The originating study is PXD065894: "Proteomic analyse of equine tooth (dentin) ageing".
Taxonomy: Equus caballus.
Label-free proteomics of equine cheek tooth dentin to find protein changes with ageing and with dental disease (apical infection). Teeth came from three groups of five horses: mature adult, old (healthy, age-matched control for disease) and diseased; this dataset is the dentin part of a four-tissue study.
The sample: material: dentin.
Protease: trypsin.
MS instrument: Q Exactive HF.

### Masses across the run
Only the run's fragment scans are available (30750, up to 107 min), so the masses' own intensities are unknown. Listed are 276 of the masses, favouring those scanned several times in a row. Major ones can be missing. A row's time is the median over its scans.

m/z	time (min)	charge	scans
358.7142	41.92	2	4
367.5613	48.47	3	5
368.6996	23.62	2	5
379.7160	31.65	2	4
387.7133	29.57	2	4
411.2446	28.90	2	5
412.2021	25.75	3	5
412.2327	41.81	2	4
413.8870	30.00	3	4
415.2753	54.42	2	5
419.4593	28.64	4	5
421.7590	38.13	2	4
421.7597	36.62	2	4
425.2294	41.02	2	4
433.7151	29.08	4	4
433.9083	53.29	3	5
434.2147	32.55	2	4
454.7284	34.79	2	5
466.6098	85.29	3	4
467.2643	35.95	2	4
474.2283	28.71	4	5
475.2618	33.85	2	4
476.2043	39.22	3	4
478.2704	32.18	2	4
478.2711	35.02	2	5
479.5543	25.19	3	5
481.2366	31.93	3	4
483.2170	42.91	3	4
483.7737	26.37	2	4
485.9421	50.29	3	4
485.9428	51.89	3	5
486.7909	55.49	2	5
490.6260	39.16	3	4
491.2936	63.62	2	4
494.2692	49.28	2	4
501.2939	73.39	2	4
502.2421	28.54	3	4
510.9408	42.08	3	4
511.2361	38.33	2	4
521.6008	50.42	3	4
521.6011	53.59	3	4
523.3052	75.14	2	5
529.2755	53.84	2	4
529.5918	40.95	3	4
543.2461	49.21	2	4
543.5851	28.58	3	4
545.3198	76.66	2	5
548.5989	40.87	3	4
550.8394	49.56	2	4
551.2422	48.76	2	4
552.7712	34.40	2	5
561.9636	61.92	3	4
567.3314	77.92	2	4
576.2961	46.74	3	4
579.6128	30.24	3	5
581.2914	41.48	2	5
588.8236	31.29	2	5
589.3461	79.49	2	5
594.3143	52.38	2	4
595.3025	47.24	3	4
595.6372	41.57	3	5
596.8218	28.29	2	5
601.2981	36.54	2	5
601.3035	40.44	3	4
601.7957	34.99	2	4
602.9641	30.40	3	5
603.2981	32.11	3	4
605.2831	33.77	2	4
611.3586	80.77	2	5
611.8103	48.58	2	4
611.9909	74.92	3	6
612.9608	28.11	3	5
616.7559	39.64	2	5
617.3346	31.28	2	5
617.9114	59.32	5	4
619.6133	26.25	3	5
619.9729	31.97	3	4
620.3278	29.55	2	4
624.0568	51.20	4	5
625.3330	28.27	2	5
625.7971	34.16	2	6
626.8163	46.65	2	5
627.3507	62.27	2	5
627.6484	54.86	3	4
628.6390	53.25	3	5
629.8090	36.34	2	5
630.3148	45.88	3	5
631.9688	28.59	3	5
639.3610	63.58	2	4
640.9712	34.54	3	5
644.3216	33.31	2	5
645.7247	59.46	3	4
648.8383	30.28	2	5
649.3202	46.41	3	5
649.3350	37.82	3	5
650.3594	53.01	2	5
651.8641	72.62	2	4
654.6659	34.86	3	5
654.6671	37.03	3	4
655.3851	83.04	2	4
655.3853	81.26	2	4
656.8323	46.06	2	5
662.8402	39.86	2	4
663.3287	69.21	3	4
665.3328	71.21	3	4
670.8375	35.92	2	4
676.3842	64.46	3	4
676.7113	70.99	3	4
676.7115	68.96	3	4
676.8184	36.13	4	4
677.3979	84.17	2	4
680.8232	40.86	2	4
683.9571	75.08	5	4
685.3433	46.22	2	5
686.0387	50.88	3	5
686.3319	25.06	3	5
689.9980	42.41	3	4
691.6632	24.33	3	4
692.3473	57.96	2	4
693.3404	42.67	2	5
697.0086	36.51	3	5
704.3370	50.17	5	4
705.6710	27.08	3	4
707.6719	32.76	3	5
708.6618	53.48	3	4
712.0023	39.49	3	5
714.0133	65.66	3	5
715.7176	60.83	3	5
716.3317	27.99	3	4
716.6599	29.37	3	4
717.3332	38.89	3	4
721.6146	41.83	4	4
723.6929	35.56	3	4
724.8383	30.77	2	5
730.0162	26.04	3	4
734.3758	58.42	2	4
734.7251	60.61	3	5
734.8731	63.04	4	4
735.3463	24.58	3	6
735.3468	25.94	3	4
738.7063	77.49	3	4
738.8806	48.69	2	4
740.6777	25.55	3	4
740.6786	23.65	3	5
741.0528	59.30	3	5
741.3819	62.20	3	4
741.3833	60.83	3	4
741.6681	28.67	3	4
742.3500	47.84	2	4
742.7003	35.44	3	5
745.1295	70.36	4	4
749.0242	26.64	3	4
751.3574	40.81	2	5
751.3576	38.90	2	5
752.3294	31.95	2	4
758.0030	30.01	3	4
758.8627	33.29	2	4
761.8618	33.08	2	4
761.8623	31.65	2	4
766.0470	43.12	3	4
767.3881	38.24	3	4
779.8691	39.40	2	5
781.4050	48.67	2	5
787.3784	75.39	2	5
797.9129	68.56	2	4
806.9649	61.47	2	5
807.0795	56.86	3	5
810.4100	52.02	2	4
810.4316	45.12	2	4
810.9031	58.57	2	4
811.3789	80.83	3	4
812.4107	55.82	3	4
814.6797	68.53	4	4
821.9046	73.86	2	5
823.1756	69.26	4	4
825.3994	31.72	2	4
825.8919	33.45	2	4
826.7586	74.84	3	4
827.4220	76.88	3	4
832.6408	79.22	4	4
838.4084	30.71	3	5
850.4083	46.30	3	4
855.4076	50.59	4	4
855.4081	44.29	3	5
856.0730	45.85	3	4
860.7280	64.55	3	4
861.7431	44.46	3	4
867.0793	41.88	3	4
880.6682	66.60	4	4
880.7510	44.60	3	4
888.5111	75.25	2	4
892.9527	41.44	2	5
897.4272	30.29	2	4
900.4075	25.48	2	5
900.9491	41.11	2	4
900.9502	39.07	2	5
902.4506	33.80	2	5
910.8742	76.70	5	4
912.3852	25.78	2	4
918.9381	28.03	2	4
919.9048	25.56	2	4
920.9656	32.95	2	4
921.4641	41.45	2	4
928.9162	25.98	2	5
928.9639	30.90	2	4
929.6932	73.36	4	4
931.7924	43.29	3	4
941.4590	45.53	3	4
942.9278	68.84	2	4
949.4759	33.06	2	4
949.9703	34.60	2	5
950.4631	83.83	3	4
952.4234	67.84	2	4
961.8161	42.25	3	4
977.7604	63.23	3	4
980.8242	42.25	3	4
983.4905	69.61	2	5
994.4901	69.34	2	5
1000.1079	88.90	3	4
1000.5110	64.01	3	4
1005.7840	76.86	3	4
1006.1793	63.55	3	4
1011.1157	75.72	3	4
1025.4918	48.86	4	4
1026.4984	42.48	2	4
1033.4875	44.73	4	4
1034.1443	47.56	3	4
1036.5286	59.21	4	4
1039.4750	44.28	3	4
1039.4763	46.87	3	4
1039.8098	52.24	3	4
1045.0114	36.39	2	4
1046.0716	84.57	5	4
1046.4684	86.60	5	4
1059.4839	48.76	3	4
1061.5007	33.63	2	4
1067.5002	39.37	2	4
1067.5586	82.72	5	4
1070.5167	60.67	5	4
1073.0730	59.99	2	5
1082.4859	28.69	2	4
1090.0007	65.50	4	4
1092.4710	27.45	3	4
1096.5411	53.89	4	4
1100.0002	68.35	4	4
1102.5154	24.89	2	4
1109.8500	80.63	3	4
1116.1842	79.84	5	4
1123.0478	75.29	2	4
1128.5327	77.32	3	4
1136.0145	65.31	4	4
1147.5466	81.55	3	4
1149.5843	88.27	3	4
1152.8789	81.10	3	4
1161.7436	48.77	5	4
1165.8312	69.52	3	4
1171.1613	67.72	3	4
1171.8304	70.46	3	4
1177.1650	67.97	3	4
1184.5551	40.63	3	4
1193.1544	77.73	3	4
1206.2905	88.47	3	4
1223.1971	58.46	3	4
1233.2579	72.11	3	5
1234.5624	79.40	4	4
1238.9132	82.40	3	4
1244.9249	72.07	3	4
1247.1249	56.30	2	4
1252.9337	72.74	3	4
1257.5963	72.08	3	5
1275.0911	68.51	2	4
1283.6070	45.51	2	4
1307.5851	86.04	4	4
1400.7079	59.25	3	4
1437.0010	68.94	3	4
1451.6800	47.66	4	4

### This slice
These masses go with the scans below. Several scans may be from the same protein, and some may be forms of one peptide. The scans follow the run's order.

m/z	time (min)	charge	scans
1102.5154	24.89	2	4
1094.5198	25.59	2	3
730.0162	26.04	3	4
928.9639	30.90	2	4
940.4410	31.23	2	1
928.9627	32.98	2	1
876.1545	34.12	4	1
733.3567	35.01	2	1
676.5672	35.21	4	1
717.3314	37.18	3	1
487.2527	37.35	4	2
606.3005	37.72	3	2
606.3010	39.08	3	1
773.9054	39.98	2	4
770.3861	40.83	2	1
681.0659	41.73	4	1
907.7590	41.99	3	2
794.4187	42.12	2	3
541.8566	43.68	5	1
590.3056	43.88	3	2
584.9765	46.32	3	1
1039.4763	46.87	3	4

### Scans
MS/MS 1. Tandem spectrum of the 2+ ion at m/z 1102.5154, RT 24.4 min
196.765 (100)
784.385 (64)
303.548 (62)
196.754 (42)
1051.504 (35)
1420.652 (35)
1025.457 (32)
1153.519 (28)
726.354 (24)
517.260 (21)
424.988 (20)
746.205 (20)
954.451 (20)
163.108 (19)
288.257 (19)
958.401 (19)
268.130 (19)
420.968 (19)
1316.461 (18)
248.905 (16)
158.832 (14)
Ion assignments:
y8 784.385
y11 1051.504
b16 1420.652
b11 1025.457
b13 1153.519
b8 726.354
y5 517.260
y10 954.451
int. GPP[Oxidation] 268.130
Match: GETGPAGRP[Oxidation]GEAGPP[Oxidation]GPP[Oxidation]GP[Oxidation]AGEK
Assignment confidence: 0.35
Could also be: another sequence or form, 0.65

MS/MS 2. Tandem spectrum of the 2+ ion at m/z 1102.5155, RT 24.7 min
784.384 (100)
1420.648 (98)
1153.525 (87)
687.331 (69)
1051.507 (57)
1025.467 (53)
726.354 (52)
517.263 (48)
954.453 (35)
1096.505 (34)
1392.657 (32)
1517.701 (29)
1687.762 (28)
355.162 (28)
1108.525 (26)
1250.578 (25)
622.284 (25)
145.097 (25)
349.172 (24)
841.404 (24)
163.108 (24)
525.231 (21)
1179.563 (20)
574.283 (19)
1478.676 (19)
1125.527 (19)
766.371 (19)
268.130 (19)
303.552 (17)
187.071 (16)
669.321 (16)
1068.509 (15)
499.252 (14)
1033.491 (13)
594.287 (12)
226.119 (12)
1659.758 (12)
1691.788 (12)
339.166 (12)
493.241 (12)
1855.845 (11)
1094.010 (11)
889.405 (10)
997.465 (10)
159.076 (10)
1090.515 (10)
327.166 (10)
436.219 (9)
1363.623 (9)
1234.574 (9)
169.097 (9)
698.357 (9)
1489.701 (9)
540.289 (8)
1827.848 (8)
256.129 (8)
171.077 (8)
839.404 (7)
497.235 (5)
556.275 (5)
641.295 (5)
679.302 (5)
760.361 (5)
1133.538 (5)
Ion assignments: none
Match: no confident match

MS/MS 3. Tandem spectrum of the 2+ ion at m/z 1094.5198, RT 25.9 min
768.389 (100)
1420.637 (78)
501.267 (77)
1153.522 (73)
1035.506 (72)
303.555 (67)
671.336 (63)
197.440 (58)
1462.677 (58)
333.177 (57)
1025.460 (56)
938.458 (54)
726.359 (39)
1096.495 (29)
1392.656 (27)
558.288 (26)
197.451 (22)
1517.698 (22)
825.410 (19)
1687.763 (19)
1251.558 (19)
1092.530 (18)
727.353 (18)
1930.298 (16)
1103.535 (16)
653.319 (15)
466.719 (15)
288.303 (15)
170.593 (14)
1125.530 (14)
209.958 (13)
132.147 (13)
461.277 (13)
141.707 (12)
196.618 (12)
Ion assignments:
y8 768.389
b16 1420.637
y5 501.267
b13 1153.522
y11 1035.506
y7 671.336
y16 1462.677
y3 333.177
b11 1025.460
y10 938.458
b8 726.359
b12 1096.495
a16 1392.656
y6 558.288
b17 1517.698
y9 825.410
b19 1687.763
y12 1092.530
y7-H2O 653.319
a13 1125.530
Match: GETGPAGRP[Oxidation]GEAGPP[Oxidation]GPP[Oxidation]GPAGEK
Assignment confidence: 0.40
Could also be: another sequence or form, 0.60

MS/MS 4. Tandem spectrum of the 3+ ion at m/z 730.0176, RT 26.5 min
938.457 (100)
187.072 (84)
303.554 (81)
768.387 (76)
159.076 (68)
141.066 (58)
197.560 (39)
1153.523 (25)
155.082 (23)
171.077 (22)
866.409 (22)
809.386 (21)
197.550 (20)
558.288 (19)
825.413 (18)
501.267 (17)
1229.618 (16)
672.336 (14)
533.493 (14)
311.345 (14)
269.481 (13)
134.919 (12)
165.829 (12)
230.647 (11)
Ion assignments:
y10 938.457
b2 187.072
y8 768.387
a2 159.076
b13 1153.523
int. GP 155.082
int. P[Oxidation]G 171.077
y6 558.288
y9 825.413
y5 501.267
Match: GETGPAGRP[Oxidation]GEAGPP[Oxidation]GPP[Oxidation]GPAGEK
Assignment confidence: 0.35
Could also be: another sequence or form, 0.65

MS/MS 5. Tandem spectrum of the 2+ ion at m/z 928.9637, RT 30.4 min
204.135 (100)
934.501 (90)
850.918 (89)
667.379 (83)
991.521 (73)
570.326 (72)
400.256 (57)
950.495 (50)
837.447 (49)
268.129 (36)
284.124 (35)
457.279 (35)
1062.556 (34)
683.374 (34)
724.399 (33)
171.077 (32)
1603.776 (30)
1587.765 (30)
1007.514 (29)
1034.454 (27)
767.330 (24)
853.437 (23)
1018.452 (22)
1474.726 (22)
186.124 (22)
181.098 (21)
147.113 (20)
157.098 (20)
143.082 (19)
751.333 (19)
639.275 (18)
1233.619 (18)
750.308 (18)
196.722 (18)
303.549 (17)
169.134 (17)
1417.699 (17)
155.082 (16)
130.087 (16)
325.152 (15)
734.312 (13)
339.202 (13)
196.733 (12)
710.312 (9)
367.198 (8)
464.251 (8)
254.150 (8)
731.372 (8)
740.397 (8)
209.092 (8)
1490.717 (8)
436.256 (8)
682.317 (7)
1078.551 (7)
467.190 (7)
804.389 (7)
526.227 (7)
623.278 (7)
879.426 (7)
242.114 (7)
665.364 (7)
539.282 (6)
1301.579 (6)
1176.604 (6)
Ion assignments:
y2 204.135
y10 934.501
y19 2+ 850.918
y7 667.379
y11 991.521
y6 570.326
y4 400.256
y9 837.447
int. GPP[Oxidation] 268.129
int. P[Oxidation]GP[Oxidation] 284.124
y5 457.279
y12 1062.556
y8 724.399
int. P[Oxidation]G 171.077
y18 1603.776
y2-H2O 186.124
y1 147.113
b2 157.098
int. P[Oxidation]G-CO 143.082
y14 1233.619
int. GP 155.082
y1-NH3 130.087
int. GPP[Oxidation]G 325.152
a4 339.202
b4 367.198
int. PP[Oxidation]GPV 464.251
b3 254.150
y17 1490.717
y20 2+ 879.426
y13 1176.604
Match: VGPP[Oxidation]GP[Oxidation]SGNAGPP[Oxidation]GPP[Oxidation]GPVGK
Assignment confidence: 0.45
Could also be: VGP[Oxidation]P[Oxidation]GPSGNAGPP[Oxidation]GPP[Oxidation]GPVGK, 0.15; VGPP[Oxidation]GP[Oxidation]SGNAGPPGP[Oxidation]P[Oxidation]GPVGK, 0.10; another sequence or form, 0.30

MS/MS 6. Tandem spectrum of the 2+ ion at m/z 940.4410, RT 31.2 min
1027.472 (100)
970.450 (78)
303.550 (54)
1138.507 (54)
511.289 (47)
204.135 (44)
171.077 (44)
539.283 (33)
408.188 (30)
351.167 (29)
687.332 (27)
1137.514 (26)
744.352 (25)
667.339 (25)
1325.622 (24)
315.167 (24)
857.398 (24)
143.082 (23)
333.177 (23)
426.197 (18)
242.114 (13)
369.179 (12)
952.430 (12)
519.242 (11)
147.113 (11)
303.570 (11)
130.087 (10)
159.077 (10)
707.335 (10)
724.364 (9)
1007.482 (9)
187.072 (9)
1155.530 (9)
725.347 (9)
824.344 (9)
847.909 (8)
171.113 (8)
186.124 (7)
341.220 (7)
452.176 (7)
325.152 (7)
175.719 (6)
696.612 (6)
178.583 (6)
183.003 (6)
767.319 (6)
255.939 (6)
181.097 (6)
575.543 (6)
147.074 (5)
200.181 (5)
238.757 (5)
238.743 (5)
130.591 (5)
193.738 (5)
Ion assignments:
y11 1027.472
y10 970.450
y12-NH3 1138.507
y2 204.135
int. P[Oxidation]G 171.077
int. P[Oxidation]GPTGI 539.283
y7 687.332
y12-H2O 1137.514
y8 744.352
y3-H2O 315.167
y9 857.398
int. P[Oxidation]G-CO 143.082
y3 333.177
int. P[Oxidation]GPTG 426.197
int. P[Oxidation]GPT 369.179
y10-H2O 952.430
y5 519.242
y1 147.113
y1-NH3 130.087
a2 159.077
b8-H2O 707.335
b2 187.072
y12 1155.530
b8 725.347
int. GI 171.113
y2-H2O 186.124
Match: GEP[Oxidation]GPTGIQGP[Oxidation]P[Oxidation]GPAGEEGK
Assignment confidence: 0.65
Could also be: another sequence or form, 0.35

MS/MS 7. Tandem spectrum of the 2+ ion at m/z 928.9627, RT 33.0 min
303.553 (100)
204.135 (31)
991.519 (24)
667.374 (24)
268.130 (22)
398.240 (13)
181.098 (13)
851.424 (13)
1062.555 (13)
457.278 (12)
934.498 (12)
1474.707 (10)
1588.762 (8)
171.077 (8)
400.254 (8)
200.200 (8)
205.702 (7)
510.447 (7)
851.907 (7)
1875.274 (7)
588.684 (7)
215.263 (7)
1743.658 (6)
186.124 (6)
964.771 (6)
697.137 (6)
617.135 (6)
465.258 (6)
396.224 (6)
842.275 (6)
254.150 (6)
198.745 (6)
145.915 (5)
Ion assignments:
y2 204.135
y11 991.519
y7 667.374
int. GPP[Oxidation] 268.130
y12 1062.555
y5 457.278
y10 934.498
y4 400.254
y2-H2O 186.124
b3 254.150
Match: VGPP[Oxidation]GP[Oxidation]SGNAGPP[Oxidation]GPP[Oxidation]GPVGK
Assignment confidence: 0.20
Could also be: VGP[Oxidation]P[Oxidation]GPSGNAGPP[Oxidation]GPP[Oxidation]GPVGK, 0.15; another sequence or form, 0.65

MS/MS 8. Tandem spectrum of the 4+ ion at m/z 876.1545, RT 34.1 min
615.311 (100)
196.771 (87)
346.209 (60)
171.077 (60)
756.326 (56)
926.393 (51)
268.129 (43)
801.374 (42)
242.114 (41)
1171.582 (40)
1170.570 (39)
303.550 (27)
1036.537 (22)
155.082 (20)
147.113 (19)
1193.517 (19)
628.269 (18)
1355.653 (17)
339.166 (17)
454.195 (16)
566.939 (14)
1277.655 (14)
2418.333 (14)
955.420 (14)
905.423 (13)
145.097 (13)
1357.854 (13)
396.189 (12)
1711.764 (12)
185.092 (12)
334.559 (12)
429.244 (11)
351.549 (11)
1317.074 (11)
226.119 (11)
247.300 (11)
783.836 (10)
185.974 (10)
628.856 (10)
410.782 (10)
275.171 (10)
Ion assignments:
y7 615.311
y4 346.209
int. P[Oxidation]G 171.077
b8 756.326
b10 926.393
int. P[Oxidation]GP 268.129
y9 801.374
b3 242.114
y13 iso1 1171.582
y13 1170.570
int. GP 155.082
y1 147.113
b13 1193.517
int. P[Oxidation]GDRGE 628.269
y15 1355.653
int. P[Oxidation]GPA 339.166
int. PP[Oxidation]GAD 454.195
int. P[Oxidation]GPAG 396.189
int. AP[Oxidation] 185.092
int. GPA 226.119
y3 275.171
Match: GAP[Oxidation]GDRGEP[Oxidation]GPP[Oxidation]GPAGFAGPP[Oxidation]GADGQP[Oxidation]GAKGEPGDAGAK
Assignment confidence: 0.35
Could also be: another sequence or form, 0.65

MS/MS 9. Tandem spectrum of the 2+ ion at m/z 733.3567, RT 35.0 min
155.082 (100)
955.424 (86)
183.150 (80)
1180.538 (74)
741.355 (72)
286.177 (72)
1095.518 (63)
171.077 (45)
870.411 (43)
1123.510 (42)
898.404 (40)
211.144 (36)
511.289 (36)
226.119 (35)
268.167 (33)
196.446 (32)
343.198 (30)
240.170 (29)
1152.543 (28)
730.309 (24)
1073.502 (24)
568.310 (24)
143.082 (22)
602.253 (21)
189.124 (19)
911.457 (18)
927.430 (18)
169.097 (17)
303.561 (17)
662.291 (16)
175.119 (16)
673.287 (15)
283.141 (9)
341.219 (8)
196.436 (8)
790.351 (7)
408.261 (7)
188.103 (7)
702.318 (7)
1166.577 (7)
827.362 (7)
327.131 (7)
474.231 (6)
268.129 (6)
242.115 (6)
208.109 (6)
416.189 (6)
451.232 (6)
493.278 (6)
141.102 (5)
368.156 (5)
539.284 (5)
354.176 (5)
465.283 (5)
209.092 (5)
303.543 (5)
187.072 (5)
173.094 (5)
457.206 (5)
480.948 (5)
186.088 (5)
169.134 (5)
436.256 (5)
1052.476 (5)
Ion assignments:
b11 955.424
b14 1180.538
y3 286.177
a13 1095.518
a10 870.411
b13 1123.510
b10 898.404
y6 511.289
int. AGP 226.119
y3-H2O 268.167
y4 343.198
a14 1152.543
b8 730.309
y7 568.310
b6 602.253
y2 189.124
a11 927.430
b7 673.287
int. GPAG 283.141
a8 702.318
b9 827.362
b4 416.189
int. PAGPAG 451.232
int. PAGPI 436.256
b12 1052.476
Match: SGDRGEAGPAGPAGPIG
Assignment confidence: 0.99
Could also be: none

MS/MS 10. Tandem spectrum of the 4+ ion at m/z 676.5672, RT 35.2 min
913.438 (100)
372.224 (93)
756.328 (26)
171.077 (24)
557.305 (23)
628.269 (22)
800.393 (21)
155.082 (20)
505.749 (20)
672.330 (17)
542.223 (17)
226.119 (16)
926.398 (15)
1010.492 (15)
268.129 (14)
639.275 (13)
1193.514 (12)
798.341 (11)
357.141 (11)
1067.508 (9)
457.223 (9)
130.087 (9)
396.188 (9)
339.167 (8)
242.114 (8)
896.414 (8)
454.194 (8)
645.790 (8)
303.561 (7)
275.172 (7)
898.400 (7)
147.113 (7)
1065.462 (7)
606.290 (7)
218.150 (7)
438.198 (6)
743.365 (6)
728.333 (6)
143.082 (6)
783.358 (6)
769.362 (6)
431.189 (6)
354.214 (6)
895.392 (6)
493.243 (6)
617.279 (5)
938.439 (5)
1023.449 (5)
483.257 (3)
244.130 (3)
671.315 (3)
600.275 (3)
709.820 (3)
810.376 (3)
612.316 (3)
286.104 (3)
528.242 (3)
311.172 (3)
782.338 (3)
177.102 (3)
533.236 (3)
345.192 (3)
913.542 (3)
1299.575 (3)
Ion assignments:
y10 913.438
y4 372.224
b8 756.328
int. P[Oxidation]G 171.077
y6 557.305
int. P[Oxidation]GDRGE 628.269
y9 800.393
int. GP 155.082
y11 2+ 505.749
y7 672.330
int. P[Oxidation]GADGQ 542.223
int. QP 226.119
b10 926.398
y11 1010.492
int. P[Oxidation]GP 268.129
b13 1193.514
int. AP[Oxidation]GD 357.141
y12 1067.508
y10 2+ 457.223
y1-NH3 130.087
int. P[Oxidation]GPAG 396.188
int. P[Oxidation]GPA 339.167
b3 242.114
y10-NH3 896.414
int. PP[Oxidation]GAD 454.194
b14 2+ 645.790
y3 275.172
a10 898.400
y1 147.113
b24-NH3 2+ 1065.462
y2 218.150
int. P[Oxidation]GPP[Oxidation]G 438.198
y8 743.365
a8 728.333
int. P[Oxidation]G-CO 143.082
b17 2+ 783.358
y4-H2O 354.214
int. PP[Oxidation]GPAG 493.243
b11 1023.449
y5-NH3 483.257
b16 2+ 709.820
int. P[Oxidation]GD 286.104
Match: GAP[Oxidation]GDRGEP[Oxidation]GPP[Oxidation]GPAGFAGPP[Oxidation]GADGQPGAK
Assignment confidence: 0.65
Could also be: another sequence or form, 0.35

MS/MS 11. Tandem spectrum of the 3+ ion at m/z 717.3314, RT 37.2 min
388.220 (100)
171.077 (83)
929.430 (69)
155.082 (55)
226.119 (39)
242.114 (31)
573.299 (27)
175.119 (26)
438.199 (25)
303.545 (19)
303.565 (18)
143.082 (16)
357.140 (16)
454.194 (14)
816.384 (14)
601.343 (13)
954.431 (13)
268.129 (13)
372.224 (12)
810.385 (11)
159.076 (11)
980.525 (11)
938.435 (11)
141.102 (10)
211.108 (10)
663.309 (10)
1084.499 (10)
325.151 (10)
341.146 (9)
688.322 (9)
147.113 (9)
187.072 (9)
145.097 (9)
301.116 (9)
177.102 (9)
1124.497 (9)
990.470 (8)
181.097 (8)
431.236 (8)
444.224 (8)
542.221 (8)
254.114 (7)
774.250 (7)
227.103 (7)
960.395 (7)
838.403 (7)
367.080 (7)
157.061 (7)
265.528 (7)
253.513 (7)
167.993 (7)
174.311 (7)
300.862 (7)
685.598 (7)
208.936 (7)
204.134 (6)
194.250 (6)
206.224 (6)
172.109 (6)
Ion assignments:
y4 388.220
y10 929.430
int. GPA 226.119
int. P[Oxidation]GA 242.114
y6 573.299
int. P[Oxidation]GPP[Oxidation]G 438.199
b4 357.140
b5 454.194
y9 816.384
int. P[Oxidation]GP 268.129
a2 159.076
int. GPP[Oxidation]G 325.151
y7 688.322
y1 147.113
b2 187.072
int. DGQ 301.116
b13 1124.497
int. PAGFA 444.224
int. P[Oxidation]GADGQ 542.221
Match: GEP[Oxidation]GPP[Oxidation]GPAGFAGPP[Oxidation]GADGQP[Oxidation]GAK
Assignment confidence: 0.35
Could also be: another sequence or form, 0.65

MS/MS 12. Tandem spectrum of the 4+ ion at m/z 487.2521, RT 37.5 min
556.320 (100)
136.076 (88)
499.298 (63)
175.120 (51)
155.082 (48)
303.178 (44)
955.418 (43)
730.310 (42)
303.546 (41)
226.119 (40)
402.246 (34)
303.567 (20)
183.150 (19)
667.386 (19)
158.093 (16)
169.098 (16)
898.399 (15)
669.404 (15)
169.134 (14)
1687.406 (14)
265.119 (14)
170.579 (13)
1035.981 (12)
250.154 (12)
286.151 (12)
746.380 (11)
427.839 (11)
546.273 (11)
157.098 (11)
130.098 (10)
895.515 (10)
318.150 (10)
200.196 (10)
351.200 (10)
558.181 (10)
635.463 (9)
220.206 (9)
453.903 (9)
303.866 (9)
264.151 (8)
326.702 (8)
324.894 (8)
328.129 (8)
Against scan 9, the neutral mass is about 480.28 Da heavier. The peaks in common include that scan's b8, b10 and b11. Moved by the same mass: that scan's y2 to 669.404 (y7 here).
Ion assignments:
y6 556.320
y5 499.298
y1 175.120
int. GP 155.082
y3 303.178
b11 955.418
b8 730.310
int. AGP 226.119
y4 402.246
y1-NH3 158.093
int. PA 169.098
b10 898.399
y7 669.404
y5 2+ 250.154
y3-NH3 286.151
int. VG 157.098
Match: SGDRGEAGPAGPAGPIGPVGAR
Assignment confidence: 0.90
Could also be: none

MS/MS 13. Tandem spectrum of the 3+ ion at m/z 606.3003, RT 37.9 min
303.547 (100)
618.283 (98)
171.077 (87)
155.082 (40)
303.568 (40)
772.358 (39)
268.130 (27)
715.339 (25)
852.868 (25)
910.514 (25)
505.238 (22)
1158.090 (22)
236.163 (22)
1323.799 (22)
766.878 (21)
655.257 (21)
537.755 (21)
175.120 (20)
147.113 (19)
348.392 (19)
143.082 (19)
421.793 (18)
Ion assignments:
y6 618.283
b2 155.082
y8 772.358
b3 268.130
y7 715.339
y5 505.238
y17-NH3 2+ 766.878
y1 175.120
Match: GPP[Oxidation]GP[Oxidation]VGPP[Oxidation]GLAGPP[Oxidation]GESGR
Assignment confidence: 0.15
Could also be: GPP[Oxidation]GPVGP[Oxidation]P[Oxidation]GLAGPP[Oxidation]GESGR, 0.15; GP[Oxidation]P[Oxidation]GPVGPP[Oxidation]GLAGPP[Oxidation]GESGR, 0.10; another sequence or form, 0.60

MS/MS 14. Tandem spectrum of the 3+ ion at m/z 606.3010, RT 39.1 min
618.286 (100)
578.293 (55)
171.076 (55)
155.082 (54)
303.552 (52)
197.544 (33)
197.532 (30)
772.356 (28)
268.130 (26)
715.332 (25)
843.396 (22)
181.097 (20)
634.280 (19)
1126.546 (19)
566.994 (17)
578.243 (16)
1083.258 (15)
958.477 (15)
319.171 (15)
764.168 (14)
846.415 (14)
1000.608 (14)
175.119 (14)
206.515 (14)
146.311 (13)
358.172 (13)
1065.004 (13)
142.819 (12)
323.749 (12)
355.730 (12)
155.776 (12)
Ion assignments:
y6 618.286
b7 578.293
int. P[Oxidation]G 171.076
b2 155.082
y8 772.356
b3 268.130
y7 715.332
y9 843.396
y12 1126.546
y3 319.171
y1 175.119
y7 2+ 358.172
Match: GPP[Oxidation]GPVGP[Oxidation]P[Oxidation]GLAGPP[Oxidation]GESGR
Assignment confidence: 0.30
Could also be: another sequence or form, 0.70

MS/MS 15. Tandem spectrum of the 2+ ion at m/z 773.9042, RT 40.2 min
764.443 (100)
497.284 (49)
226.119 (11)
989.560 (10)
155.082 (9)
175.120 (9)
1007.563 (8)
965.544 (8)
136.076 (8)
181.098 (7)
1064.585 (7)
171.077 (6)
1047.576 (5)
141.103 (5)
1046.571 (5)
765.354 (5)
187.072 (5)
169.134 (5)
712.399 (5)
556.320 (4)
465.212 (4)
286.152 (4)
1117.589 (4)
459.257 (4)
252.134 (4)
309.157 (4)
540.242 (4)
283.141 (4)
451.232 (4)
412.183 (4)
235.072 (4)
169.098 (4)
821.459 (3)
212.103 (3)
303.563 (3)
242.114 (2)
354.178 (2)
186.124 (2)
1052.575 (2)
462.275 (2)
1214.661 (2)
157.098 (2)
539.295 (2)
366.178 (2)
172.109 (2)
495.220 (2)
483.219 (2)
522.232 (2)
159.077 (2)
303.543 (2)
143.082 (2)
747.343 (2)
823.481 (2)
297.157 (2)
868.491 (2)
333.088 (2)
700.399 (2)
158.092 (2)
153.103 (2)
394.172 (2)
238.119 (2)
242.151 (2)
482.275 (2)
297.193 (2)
Ion assignments:
y1 175.120
y11 1007.563
y12 1064.585
b10 765.354
b2 187.072
y6 556.320
b6-H2O 465.212
y3-NH3 286.152
b7 540.242
b5 412.183
y6-NH3 539.295
b6 483.219
b7-H2O 522.232
a2 159.077
b10-H2O 747.343
y1-NH3 158.092
b5-H2O 394.172
y5-NH3 482.275
Match: GEAGPAGPAGP[Oxidation]IGPVGAR
Assignment confidence: 0.35
Could also be: another sequence or form, 0.65

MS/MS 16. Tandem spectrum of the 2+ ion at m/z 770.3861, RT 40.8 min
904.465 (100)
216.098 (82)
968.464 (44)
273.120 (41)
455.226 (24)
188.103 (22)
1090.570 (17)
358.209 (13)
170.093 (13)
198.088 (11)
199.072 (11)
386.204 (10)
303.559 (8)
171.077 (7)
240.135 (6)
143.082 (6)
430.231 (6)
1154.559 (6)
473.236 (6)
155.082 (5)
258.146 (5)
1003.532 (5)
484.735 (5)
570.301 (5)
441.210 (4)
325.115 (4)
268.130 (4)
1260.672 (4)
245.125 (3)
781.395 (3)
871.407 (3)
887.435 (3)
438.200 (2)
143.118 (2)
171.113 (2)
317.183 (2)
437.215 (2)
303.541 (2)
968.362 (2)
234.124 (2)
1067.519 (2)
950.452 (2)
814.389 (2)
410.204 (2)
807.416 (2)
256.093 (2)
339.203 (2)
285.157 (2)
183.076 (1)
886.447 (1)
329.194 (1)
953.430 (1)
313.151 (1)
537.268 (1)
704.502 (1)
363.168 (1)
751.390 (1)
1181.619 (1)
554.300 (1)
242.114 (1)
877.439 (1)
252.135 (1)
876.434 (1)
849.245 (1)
Ion assignments:
y10-CH4SO 904.465
b2 216.098
y10 968.464
b3 273.120
b5-H2O 455.226
a2 188.103
y12-CH4SO 1090.570
a4 358.209
b2-H2O 198.088
b4 386.204
int. GIS-H2O 240.135
y12 1154.559
b5 473.236
int. PG 155.082
int. GIS 258.146
y11-CH4SO 1003.532
y10 2+ 484.735
y6 570.301
y14-CH4SO 1260.672
a3 245.125
y9 871.407
int. GI-CO 143.118
int. GI 171.113
y10-H2O 950.452
y8 814.389
y9-CH4SO 807.416
y3 329.194
b6-H2O 554.300
int. GPS 242.114
int. PGP 252.135
Match: [Carbamidomethyl]-SAGISVPGPM[Oxidation]GPSGPR
Assignment confidence: 0.65
Could also be: [Carbamidomethyl]-SAGISVPGP[Oxidation]MGPSGPR, 0.10; another sequence or form, 0.25

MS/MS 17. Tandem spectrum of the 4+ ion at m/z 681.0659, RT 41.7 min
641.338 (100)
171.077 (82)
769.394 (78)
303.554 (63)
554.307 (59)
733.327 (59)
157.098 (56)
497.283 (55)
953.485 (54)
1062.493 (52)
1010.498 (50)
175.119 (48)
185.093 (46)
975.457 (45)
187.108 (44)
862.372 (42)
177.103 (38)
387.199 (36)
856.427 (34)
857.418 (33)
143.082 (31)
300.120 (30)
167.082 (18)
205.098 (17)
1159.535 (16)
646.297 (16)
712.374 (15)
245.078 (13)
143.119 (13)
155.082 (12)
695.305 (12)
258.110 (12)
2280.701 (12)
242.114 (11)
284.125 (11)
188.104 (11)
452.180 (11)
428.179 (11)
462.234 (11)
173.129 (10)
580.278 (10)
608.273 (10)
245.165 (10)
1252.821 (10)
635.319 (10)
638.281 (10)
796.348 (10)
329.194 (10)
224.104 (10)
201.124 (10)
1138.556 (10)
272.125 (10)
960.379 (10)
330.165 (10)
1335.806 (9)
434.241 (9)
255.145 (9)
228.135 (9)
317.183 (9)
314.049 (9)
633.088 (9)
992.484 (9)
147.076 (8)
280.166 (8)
Ion assignments:
y7 641.338
y9 769.394
y6 554.307
y5 497.283
y11 953.485
y12 1010.498
y1 175.119
a2 177.103
y10 856.427
b9 857.418
int. P[Oxidation]GE 300.120
b2 205.098
y8 712.374
int. P[Oxidation]GS 258.110
int. GPS 242.114
int. P[Oxidation]GP[Oxidation] 284.125
int. P[Oxidation]GEQ 428.179
b5 462.234
y3 329.194
int. GPS-H2O 224.104
y13 1138.556
a5 434.241
y2-NH3 255.145
y12-H2O 992.484
Match: GFSGLQGPP[Oxidation]GP[Oxidation]P[Oxidation]GSP[Oxidation]GEQGPSGASGPAGPR
Assignment confidence: 0.25
Could also be: GFSGLQGP[Oxidation]P[Oxidation]GPP[Oxidation]GSP[Oxidation]GEQGPSGASGPAGPR, 0.10; another sequence or form, 0.65

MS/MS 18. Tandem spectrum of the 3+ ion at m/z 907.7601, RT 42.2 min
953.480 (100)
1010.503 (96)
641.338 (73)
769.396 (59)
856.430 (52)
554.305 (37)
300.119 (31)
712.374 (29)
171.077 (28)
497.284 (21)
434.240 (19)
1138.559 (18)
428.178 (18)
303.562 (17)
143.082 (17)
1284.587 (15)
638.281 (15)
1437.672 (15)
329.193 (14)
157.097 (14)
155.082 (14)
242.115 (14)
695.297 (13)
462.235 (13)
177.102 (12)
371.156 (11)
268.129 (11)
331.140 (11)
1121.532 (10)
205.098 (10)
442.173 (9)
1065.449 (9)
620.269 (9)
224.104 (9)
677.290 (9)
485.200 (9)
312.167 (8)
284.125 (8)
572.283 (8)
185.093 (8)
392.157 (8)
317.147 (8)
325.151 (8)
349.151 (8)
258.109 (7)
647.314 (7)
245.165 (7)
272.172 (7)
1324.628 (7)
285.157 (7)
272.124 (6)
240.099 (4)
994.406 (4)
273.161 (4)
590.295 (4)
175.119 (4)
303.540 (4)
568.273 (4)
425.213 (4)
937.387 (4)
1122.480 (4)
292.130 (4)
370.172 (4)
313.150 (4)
Ion assignments:
y11 953.480
y12 1010.503
y7 641.338
y9 769.396
y10 856.430
y6 554.305
int. P[Oxidation]GE 300.119
y8 712.374
int. P[Oxidation]G 171.077
y5 497.284
a5 434.240
y13 1138.559
int. P[Oxidation]GEQ 428.178
int. P[Oxidation]G-CO 143.082
b14 1284.587
y16 1437.672
y3 329.193
int. PS-CO 157.097
int. GP 155.082
int. GPS 242.115
b5 462.235
a2 177.102
int. P[Oxidation]P[Oxidation]GS 371.156
int. GPP[Oxidation] 268.129
b4-H2O 331.140
y13-NH3 1121.532
b2 205.098
int. GPS-H2O 224.104
int. P[Oxidation]GEQG 485.200
y3-NH3 312.167
int. P[Oxidation]GP[Oxidation] 284.125
b6-H2O 572.283
int. PS 185.093
int. GPP[Oxidation]G 325.151
b4 349.151
int. EQ 258.109
b7 647.314
y2 272.172
y15 1324.628
int. EQ-H2O 240.099
b6 590.295
y1 175.119
b3 292.130
int. QGPS 370.172
int. PSGA 313.150
Match: GFSGLQGPP[Oxidation]GP[Oxidation]P[Oxidation]GSP[Oxidation]GEQGPSGASGPAGPR
Assignment confidence: 0.35
Could also be: GFSGLQGP[Oxidation]P[Oxidation]GPP[Oxidation]GSP[Oxidation]GEQGPSGASGPAGPR, 0.30; another sequence or form, 0.35

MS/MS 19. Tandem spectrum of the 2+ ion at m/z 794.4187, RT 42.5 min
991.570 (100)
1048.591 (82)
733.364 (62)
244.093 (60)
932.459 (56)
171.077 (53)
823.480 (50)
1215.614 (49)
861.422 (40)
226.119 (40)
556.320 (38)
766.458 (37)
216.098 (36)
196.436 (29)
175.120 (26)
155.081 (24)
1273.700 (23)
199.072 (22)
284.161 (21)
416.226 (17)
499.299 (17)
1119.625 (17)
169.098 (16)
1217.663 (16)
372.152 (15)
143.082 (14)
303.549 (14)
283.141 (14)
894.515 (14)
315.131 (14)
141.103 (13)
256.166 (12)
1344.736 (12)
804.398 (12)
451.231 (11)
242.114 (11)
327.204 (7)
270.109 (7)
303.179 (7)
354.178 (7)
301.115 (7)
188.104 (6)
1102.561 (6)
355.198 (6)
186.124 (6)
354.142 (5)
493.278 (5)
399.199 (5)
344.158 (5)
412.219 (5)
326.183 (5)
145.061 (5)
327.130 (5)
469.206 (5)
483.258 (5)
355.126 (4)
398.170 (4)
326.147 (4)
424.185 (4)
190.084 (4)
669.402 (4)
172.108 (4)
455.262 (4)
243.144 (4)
Relative to scan 12, the neutral mass is about 358.16 Da lighter. Recurring here: scan 12's y1, y3, y5, y6 and y7. Moved by the same mass: that scan's b8 to 372.152 (b4 here).
Ion assignments:
y11 991.570
y12 1048.591
b2 244.093
y9 823.480
int. AGP 226.119
y6 556.320
y8 766.458
a2 216.098
y1 175.120
int. GP 155.081
y15 1273.700
y5 499.299
y13 1119.625
int. PA 169.098
b4 372.152
int. GPAG 283.141
y10 894.515
b3 315.131
int. PA-CO 141.103
y16 1344.736
int. PAGPAG 451.231
y3 303.179
b4-H2O 354.142
int. PAGPIG 493.278
a4 344.158
b5 469.206
y7 669.402
Match: [Carbamidomethyl]-GEAGPAGPAGPIGPVGAR
Assignment confidence: 0.50
Could also be: GE[Carbamidomethyl]AGPAGPAGPIGPVGAR, 0.20; another sequence or form, 0.30

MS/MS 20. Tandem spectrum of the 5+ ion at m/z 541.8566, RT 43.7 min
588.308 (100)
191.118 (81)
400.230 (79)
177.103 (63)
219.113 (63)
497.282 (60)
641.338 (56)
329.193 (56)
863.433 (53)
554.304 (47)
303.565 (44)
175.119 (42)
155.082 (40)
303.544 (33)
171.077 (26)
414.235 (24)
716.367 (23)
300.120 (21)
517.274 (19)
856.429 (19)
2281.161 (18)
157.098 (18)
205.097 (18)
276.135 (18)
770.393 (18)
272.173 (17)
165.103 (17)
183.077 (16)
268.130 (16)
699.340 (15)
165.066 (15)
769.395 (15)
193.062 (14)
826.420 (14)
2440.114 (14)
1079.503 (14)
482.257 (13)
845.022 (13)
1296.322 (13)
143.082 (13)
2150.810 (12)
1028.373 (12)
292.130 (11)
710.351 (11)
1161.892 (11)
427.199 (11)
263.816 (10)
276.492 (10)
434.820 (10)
Ion assignments: none
Match: unknown

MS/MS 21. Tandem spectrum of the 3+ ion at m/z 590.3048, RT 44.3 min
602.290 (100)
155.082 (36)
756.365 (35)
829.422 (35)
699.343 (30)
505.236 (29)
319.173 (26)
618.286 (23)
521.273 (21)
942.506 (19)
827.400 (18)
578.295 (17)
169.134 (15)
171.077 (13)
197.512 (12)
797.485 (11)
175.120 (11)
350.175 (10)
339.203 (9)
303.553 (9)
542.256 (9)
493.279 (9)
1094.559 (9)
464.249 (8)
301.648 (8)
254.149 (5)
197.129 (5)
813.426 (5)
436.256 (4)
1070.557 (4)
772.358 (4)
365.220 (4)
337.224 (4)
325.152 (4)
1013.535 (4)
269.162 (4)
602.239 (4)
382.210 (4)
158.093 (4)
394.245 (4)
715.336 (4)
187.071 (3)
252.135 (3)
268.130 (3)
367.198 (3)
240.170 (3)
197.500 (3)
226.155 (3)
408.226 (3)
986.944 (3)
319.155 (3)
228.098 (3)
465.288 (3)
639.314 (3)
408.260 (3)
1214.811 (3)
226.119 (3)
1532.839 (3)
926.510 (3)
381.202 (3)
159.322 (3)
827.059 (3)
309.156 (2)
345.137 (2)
Ion assignments:
y6 602.290
b2 155.082
y8 756.365
b10 829.422
y7 699.343
y5 505.236
y3 319.173
b6 521.273
b11 942.506
y9 827.400
b7 578.295
int. PV-CO 169.134
int. P[Oxidation]G 171.077
y1 175.120
y7 2+ 350.175
int. PGLA 339.203
a6 493.279
y12 1094.559
int. PP[Oxidation]GPV 464.249
y6 2+ 301.648
int. GPV 254.149
int. PV 197.129
int. PPGLA 436.256
b13 1070.557
int. PPGL 365.220
b4 325.152
b12 1013.535
y1-NH3 158.093
int. GE 187.071
int. GPP 252.135
b3 268.130
int. P[Oxidation]GPV 367.198
int. AGP 226.119
int. GPPG 309.156
Match: GPP[Oxidation]GPVGPPGLAGPPGESGR
Assignment confidence: 0.65
Could also be: GP[Oxidation]PGPVGPPGLAGPPGESGR, 0.05; another sequence or form, 0.30

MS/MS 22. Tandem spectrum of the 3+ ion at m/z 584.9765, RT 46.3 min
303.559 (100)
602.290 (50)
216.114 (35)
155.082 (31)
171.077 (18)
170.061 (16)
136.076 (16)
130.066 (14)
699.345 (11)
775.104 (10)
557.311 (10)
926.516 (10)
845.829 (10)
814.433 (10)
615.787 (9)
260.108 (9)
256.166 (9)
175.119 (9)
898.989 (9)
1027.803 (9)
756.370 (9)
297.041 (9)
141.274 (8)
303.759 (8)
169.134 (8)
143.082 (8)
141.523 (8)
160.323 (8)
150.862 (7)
Ion assignments:
y6 602.290
b2 155.082
y7 699.345
b11 926.516
y1 175.119
y8 756.370
Match: GPPGPVGPPGLAGPPGESGR
Assignment confidence: 0.90
Could also be: none

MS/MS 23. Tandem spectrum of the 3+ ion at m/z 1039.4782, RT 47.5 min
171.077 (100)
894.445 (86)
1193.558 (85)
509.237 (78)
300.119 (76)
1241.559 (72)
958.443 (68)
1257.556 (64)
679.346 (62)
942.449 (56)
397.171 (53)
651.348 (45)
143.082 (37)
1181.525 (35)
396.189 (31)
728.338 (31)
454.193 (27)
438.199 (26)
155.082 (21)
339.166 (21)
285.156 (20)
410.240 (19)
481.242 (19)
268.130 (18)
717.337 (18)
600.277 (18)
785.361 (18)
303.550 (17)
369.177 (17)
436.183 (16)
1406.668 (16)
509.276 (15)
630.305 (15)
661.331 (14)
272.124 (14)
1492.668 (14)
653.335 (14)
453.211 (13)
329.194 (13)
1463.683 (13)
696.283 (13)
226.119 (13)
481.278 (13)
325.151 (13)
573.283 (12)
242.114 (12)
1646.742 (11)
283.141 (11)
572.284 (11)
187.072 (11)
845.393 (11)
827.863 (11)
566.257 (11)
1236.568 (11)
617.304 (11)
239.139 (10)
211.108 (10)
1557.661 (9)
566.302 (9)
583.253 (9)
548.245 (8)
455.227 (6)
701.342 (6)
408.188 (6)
Ion assignments:
y10-CH4SO 894.445
y13-CH4SO 1193.558
y10 958.443
y13 1257.556
b8 679.346
a8 651.348
y7 717.337
b15 1406.668
y6 630.305
b8-H2O 661.331
y16-CH4SO 1492.668
y7-CH4SO 653.335
y3 329.194
b16 1463.683
y5 573.283
y18-CH4SO 1646.742
y9 845.393
y6-CH4SO 566.302
Match: GLP[Oxidation]GPP[Oxidation]GAP[Oxidation]GPQGFQGPP[Oxidation]GEP[Oxidation]GEP[Oxidation]GASGPM[Oxidation]GPR
Assignment confidence: 0.30
Could also be: another sequence or form, 0.70

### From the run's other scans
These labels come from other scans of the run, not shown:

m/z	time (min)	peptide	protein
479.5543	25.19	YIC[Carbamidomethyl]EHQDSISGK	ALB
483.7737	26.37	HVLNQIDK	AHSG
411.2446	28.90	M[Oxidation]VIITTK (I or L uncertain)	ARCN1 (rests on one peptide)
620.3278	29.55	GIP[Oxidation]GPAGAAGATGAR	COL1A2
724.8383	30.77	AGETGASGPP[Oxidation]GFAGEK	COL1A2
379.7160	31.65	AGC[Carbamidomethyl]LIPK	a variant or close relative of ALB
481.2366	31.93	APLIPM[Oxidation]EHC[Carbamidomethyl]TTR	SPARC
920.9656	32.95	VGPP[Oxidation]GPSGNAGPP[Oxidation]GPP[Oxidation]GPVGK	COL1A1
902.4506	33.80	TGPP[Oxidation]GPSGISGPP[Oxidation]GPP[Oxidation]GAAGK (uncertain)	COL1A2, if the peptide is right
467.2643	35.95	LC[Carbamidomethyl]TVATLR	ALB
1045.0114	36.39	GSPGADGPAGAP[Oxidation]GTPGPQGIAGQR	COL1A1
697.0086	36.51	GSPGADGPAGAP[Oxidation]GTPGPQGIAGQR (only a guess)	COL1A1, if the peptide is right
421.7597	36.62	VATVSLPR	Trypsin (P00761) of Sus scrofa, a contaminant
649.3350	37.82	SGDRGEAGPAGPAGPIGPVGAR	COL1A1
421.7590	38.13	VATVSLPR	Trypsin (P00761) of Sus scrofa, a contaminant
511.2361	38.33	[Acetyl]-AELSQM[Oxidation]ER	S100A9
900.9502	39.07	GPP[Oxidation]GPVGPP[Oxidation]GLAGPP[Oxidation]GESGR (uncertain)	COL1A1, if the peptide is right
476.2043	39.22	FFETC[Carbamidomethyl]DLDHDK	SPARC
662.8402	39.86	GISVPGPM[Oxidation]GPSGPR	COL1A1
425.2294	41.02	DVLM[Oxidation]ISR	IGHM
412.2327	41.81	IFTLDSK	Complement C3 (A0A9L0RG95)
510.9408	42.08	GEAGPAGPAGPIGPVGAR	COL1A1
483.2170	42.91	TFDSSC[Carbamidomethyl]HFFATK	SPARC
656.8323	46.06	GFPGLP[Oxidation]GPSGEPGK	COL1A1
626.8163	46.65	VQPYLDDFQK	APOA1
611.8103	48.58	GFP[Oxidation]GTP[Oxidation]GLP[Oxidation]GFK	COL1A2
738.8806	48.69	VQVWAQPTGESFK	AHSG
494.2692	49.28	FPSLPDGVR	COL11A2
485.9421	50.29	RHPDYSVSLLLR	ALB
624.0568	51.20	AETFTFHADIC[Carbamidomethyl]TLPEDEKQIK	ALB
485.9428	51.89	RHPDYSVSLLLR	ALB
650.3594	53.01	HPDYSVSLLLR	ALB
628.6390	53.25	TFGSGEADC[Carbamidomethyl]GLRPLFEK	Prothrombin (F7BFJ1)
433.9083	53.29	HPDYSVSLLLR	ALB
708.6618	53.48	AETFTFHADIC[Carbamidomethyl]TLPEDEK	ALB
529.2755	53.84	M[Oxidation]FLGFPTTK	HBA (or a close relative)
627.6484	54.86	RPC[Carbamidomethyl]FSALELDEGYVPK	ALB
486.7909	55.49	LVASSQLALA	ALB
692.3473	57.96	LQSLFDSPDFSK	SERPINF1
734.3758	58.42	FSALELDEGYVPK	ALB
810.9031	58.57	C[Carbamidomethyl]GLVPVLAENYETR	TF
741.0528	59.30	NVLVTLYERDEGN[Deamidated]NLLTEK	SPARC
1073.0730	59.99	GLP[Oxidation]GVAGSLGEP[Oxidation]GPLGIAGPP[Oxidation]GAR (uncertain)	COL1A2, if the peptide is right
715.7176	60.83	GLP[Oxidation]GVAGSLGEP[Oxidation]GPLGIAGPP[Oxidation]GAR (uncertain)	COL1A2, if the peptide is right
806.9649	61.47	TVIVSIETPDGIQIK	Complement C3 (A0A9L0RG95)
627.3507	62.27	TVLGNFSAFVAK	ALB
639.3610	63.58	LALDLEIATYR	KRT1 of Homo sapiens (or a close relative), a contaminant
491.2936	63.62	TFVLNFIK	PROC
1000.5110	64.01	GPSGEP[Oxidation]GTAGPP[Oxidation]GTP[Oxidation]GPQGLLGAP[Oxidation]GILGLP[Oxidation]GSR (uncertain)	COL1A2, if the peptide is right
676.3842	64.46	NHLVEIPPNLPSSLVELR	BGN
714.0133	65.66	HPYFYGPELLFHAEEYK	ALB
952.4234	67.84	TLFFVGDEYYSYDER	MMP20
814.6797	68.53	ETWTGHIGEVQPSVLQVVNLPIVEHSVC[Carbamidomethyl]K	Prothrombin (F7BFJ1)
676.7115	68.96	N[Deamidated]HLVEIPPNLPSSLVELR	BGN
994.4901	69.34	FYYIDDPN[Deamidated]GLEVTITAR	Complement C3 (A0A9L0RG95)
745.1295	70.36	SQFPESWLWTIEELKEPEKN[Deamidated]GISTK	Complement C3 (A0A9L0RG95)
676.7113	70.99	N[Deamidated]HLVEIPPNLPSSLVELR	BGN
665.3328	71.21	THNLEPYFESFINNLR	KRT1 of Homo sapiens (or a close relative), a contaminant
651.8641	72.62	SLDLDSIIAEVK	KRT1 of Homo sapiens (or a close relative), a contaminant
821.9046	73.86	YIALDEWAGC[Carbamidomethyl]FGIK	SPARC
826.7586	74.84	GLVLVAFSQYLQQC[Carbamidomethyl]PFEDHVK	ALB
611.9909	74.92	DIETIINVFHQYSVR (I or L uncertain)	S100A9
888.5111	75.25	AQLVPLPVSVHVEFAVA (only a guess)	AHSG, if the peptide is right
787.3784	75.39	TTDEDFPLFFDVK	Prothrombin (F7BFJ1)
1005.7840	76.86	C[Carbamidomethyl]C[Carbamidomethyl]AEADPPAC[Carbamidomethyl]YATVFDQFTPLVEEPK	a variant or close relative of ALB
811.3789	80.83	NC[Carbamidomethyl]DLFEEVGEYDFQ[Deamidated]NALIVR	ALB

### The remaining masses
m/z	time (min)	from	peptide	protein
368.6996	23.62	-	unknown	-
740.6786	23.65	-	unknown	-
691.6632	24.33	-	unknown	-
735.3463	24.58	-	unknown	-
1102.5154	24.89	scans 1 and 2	GETGPAGRP[Oxidation]GEAGPP[Oxidation]GPP[Oxidation]GP[Oxidation]AGEK (only a guess)	COL1A1, if the peptide is right
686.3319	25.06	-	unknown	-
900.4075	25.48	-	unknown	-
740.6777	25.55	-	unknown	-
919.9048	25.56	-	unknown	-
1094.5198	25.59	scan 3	GETGPAGRP[Oxidation]GEAGPP[Oxidation]GPP[Oxidation]GPAGEK (only a guess)	COL1A1, if the peptide is right
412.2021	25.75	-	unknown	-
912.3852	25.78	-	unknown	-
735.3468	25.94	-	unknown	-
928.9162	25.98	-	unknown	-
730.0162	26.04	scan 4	GETGPAGRP[Oxidation]GEAGPP[Oxidation]GPP[Oxidation]GPAGEK (only a guess)	COL1A1, if the peptide is right
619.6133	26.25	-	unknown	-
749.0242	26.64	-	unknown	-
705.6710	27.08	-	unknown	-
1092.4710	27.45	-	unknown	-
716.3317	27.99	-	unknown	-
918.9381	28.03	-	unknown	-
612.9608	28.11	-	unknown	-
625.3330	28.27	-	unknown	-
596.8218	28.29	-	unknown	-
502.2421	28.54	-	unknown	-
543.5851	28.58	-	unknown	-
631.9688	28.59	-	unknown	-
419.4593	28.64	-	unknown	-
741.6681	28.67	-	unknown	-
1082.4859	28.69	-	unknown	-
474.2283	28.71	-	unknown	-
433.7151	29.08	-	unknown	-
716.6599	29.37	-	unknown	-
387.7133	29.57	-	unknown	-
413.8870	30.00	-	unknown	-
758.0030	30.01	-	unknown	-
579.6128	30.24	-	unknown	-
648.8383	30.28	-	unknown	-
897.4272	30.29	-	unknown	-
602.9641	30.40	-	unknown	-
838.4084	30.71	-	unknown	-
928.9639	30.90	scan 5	VGPP[Oxidation]GP[Oxidation]SGNAGPP[Oxidation]GPP[Oxidation]GPVGK (only a guess)	COL1A1, if the peptide is right
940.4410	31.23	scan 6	GEP[Oxidation]GPTGIQGP[Oxidation]P[Oxidation]GPAGEEGK (uncertain)	COL1A1, if the peptide is right
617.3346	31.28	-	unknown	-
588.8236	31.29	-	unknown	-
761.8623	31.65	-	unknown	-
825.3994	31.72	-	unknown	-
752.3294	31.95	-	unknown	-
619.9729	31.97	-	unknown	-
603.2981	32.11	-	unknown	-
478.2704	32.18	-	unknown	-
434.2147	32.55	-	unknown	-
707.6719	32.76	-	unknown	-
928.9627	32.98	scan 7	VGPP[Oxidation]GP[Oxidation]SGNAGPP[Oxidation]GPP[Oxidation]GPVGK (only a guess)	COL1A1, if the peptide is right
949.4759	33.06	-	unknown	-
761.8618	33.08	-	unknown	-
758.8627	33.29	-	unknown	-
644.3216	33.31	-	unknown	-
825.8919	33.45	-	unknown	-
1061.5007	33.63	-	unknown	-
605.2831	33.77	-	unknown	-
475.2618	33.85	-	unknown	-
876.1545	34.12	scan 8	GAP[Oxidation]GDRGEP[Oxidation]GPP[Oxidation]GPAGFAGPP[Oxidation]GADGQP[Oxidation]GAKGEPGDAGAK (only a guess)	COL1A1, if the peptide is right
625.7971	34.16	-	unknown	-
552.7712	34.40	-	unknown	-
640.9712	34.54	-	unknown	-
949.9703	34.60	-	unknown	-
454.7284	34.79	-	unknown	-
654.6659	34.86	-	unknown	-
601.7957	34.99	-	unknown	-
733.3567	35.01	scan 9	SGDRGEAGPAGPAGPIG	COL1A1
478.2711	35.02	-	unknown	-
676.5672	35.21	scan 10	GAP[Oxidation]GDRGEP[Oxidation]GPP[Oxidation]GPAGFAGPP[Oxidation]GADGQPGAK (uncertain)	COL1A1, if the peptide is right
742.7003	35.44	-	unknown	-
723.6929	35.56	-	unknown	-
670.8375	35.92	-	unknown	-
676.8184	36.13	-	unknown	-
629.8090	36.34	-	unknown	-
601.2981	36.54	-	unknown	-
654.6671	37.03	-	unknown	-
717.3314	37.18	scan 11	GEP[Oxidation]GPP[Oxidation]GPAGFAGPP[Oxidation]GADGQP[Oxidation]GAK (only a guess)	COL1A1, if the peptide is right
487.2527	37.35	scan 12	SGDRGEAGPAGPAGPIGPVGAR	COL1A1
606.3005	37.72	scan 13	GPP[Oxidation]GP[Oxidation]VGPP[Oxidation]GLAGPP[Oxidation]GESGR (only a guess)	COL1A1, if the peptide is right
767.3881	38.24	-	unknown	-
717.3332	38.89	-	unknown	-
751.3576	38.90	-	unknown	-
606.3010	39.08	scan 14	GPP[Oxidation]GPVGP[Oxidation]P[Oxidation]GLAGPP[Oxidation]GESGR (only a guess)	COL1A1, if the peptide is right
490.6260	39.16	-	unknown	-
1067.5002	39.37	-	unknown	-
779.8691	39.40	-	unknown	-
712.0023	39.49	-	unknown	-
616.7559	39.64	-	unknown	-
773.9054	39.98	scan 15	GEAGPAGPAGP[Oxidation]IGPVGAR (only a guess)	COL1A1, if the peptide is right
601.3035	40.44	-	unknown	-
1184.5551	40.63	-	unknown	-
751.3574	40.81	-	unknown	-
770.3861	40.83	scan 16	[Carbamidomethyl]-SAGISVPGPM[Oxidation]GPSGPR (uncertain)	COL1A1, if the peptide is right
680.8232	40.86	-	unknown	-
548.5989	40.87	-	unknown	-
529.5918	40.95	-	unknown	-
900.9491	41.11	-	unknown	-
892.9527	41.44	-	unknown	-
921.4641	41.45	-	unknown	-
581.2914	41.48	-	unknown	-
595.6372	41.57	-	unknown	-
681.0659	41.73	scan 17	GFSGLQGPP[Oxidation]GP[Oxidation]P[Oxidation]GSP[Oxidation]GEQGPSGASGPAGPR (only a guess)	COL1A1, if the peptide is right
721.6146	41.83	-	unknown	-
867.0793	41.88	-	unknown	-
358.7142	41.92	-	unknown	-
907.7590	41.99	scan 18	GFSGLQGPP[Oxidation]GP[Oxidation]P[Oxidation]GSP[Oxidation]GEQGPSGASGPAGPR (only a guess)	COL1A1, if the peptide is right
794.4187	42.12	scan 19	[Carbamidomethyl]-GEAGPAGPAGPIGPVGAR (uncertain)	COL1A1, if the peptide is right
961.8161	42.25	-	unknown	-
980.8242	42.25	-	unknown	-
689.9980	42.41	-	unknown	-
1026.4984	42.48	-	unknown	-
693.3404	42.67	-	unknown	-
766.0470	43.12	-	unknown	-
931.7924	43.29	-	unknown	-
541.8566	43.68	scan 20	unknown	-
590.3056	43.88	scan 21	GPP[Oxidation]GPVGPPGLAGPPGESGR (uncertain)	COL1A1, if the peptide is right
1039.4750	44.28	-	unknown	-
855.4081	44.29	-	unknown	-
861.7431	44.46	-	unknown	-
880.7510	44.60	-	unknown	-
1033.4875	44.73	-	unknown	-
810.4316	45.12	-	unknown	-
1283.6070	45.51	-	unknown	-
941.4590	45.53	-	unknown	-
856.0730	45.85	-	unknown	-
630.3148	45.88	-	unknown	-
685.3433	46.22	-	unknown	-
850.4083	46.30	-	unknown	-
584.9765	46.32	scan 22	GPPGPVGPPGLAGPPGESGR	COL1A1
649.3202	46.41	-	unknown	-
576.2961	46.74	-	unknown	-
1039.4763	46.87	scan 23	GLP[Oxidation]GPP[Oxidation]GAP[Oxidation]GPQGFQGPP[Oxidation]GEP[Oxidation]GEP[Oxidation]GASGPM[Oxidation]GPR (only a guess)	COL1A1, if the peptide is right
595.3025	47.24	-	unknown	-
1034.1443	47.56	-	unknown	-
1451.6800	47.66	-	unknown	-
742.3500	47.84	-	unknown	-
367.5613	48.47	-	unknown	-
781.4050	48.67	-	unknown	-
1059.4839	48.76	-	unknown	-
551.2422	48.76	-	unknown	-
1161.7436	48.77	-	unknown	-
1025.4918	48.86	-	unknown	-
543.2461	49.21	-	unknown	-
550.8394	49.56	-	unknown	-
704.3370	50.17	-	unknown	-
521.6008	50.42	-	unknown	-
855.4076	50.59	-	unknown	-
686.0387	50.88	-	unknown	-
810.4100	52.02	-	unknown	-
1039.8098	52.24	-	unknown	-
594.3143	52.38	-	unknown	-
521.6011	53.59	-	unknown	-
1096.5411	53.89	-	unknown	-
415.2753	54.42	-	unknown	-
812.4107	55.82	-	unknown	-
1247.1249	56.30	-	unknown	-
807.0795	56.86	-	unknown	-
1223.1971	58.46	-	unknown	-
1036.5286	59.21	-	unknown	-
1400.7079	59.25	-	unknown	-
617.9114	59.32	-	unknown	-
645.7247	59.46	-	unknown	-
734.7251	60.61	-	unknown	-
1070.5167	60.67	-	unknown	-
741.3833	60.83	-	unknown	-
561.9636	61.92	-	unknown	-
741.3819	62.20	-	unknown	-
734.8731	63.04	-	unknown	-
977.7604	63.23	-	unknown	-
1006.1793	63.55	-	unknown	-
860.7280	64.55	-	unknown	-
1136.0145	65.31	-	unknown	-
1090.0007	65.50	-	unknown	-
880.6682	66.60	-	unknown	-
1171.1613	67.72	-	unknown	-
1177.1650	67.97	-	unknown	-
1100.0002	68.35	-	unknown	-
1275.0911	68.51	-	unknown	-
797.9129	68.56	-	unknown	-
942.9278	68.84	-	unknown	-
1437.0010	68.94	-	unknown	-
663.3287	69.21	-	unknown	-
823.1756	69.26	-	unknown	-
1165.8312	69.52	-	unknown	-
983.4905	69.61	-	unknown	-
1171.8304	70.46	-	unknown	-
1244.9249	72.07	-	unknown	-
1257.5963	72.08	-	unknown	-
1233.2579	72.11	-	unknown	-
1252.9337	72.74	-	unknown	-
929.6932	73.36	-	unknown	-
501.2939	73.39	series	likely a PEG-type polymer or detergent, in a series with steps of C2H4O	-
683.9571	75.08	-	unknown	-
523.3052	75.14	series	likely a PEG-type polymer or detergent, in a series with steps of C2H4O	-
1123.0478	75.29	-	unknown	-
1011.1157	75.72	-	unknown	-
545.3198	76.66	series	likely a PEG-type polymer or detergent, in a series with steps of C2H4O	-
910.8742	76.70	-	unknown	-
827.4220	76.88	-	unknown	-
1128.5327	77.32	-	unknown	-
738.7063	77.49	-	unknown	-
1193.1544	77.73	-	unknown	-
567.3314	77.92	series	likely a PEG-type polymer or detergent, in a series with steps of C2H4O	-
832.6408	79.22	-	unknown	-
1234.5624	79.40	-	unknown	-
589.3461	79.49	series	likely a PEG-type polymer or detergent, in a series with steps of C2H4O	-
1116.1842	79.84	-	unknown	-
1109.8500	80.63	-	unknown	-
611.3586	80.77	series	likely a PEG-type polymer or detergent, in a series with steps of C2H4O	-
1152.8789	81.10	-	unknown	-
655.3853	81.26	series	likely a PEG-type polymer or detergent, in a series with steps of C2H4O	-
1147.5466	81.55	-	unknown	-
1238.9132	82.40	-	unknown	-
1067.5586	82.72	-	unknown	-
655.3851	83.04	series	likely a PEG-type polymer or detergent, in a series with steps of C2H4O	-
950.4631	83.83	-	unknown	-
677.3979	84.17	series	likely a PEG-type polymer or detergent, in a series with steps of C2H4O	-
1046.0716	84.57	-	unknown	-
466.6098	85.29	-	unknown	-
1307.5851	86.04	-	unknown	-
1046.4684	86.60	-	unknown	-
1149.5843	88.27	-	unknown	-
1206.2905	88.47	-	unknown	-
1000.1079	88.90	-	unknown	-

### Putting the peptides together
- Scans 9, 12 and 22: 3 peptides of Collagen type I alpha 1 chain (COL1A1, A0A9L0RB71). These scans cover residues 986-1005 and 1054-1075 of its 1455 residues. Scans 1, 3, 4, 5, 6, 7, 8, 10, 11, 13, 14, 15, 16, 17, 18, 19, 21 and 23 may belong here too.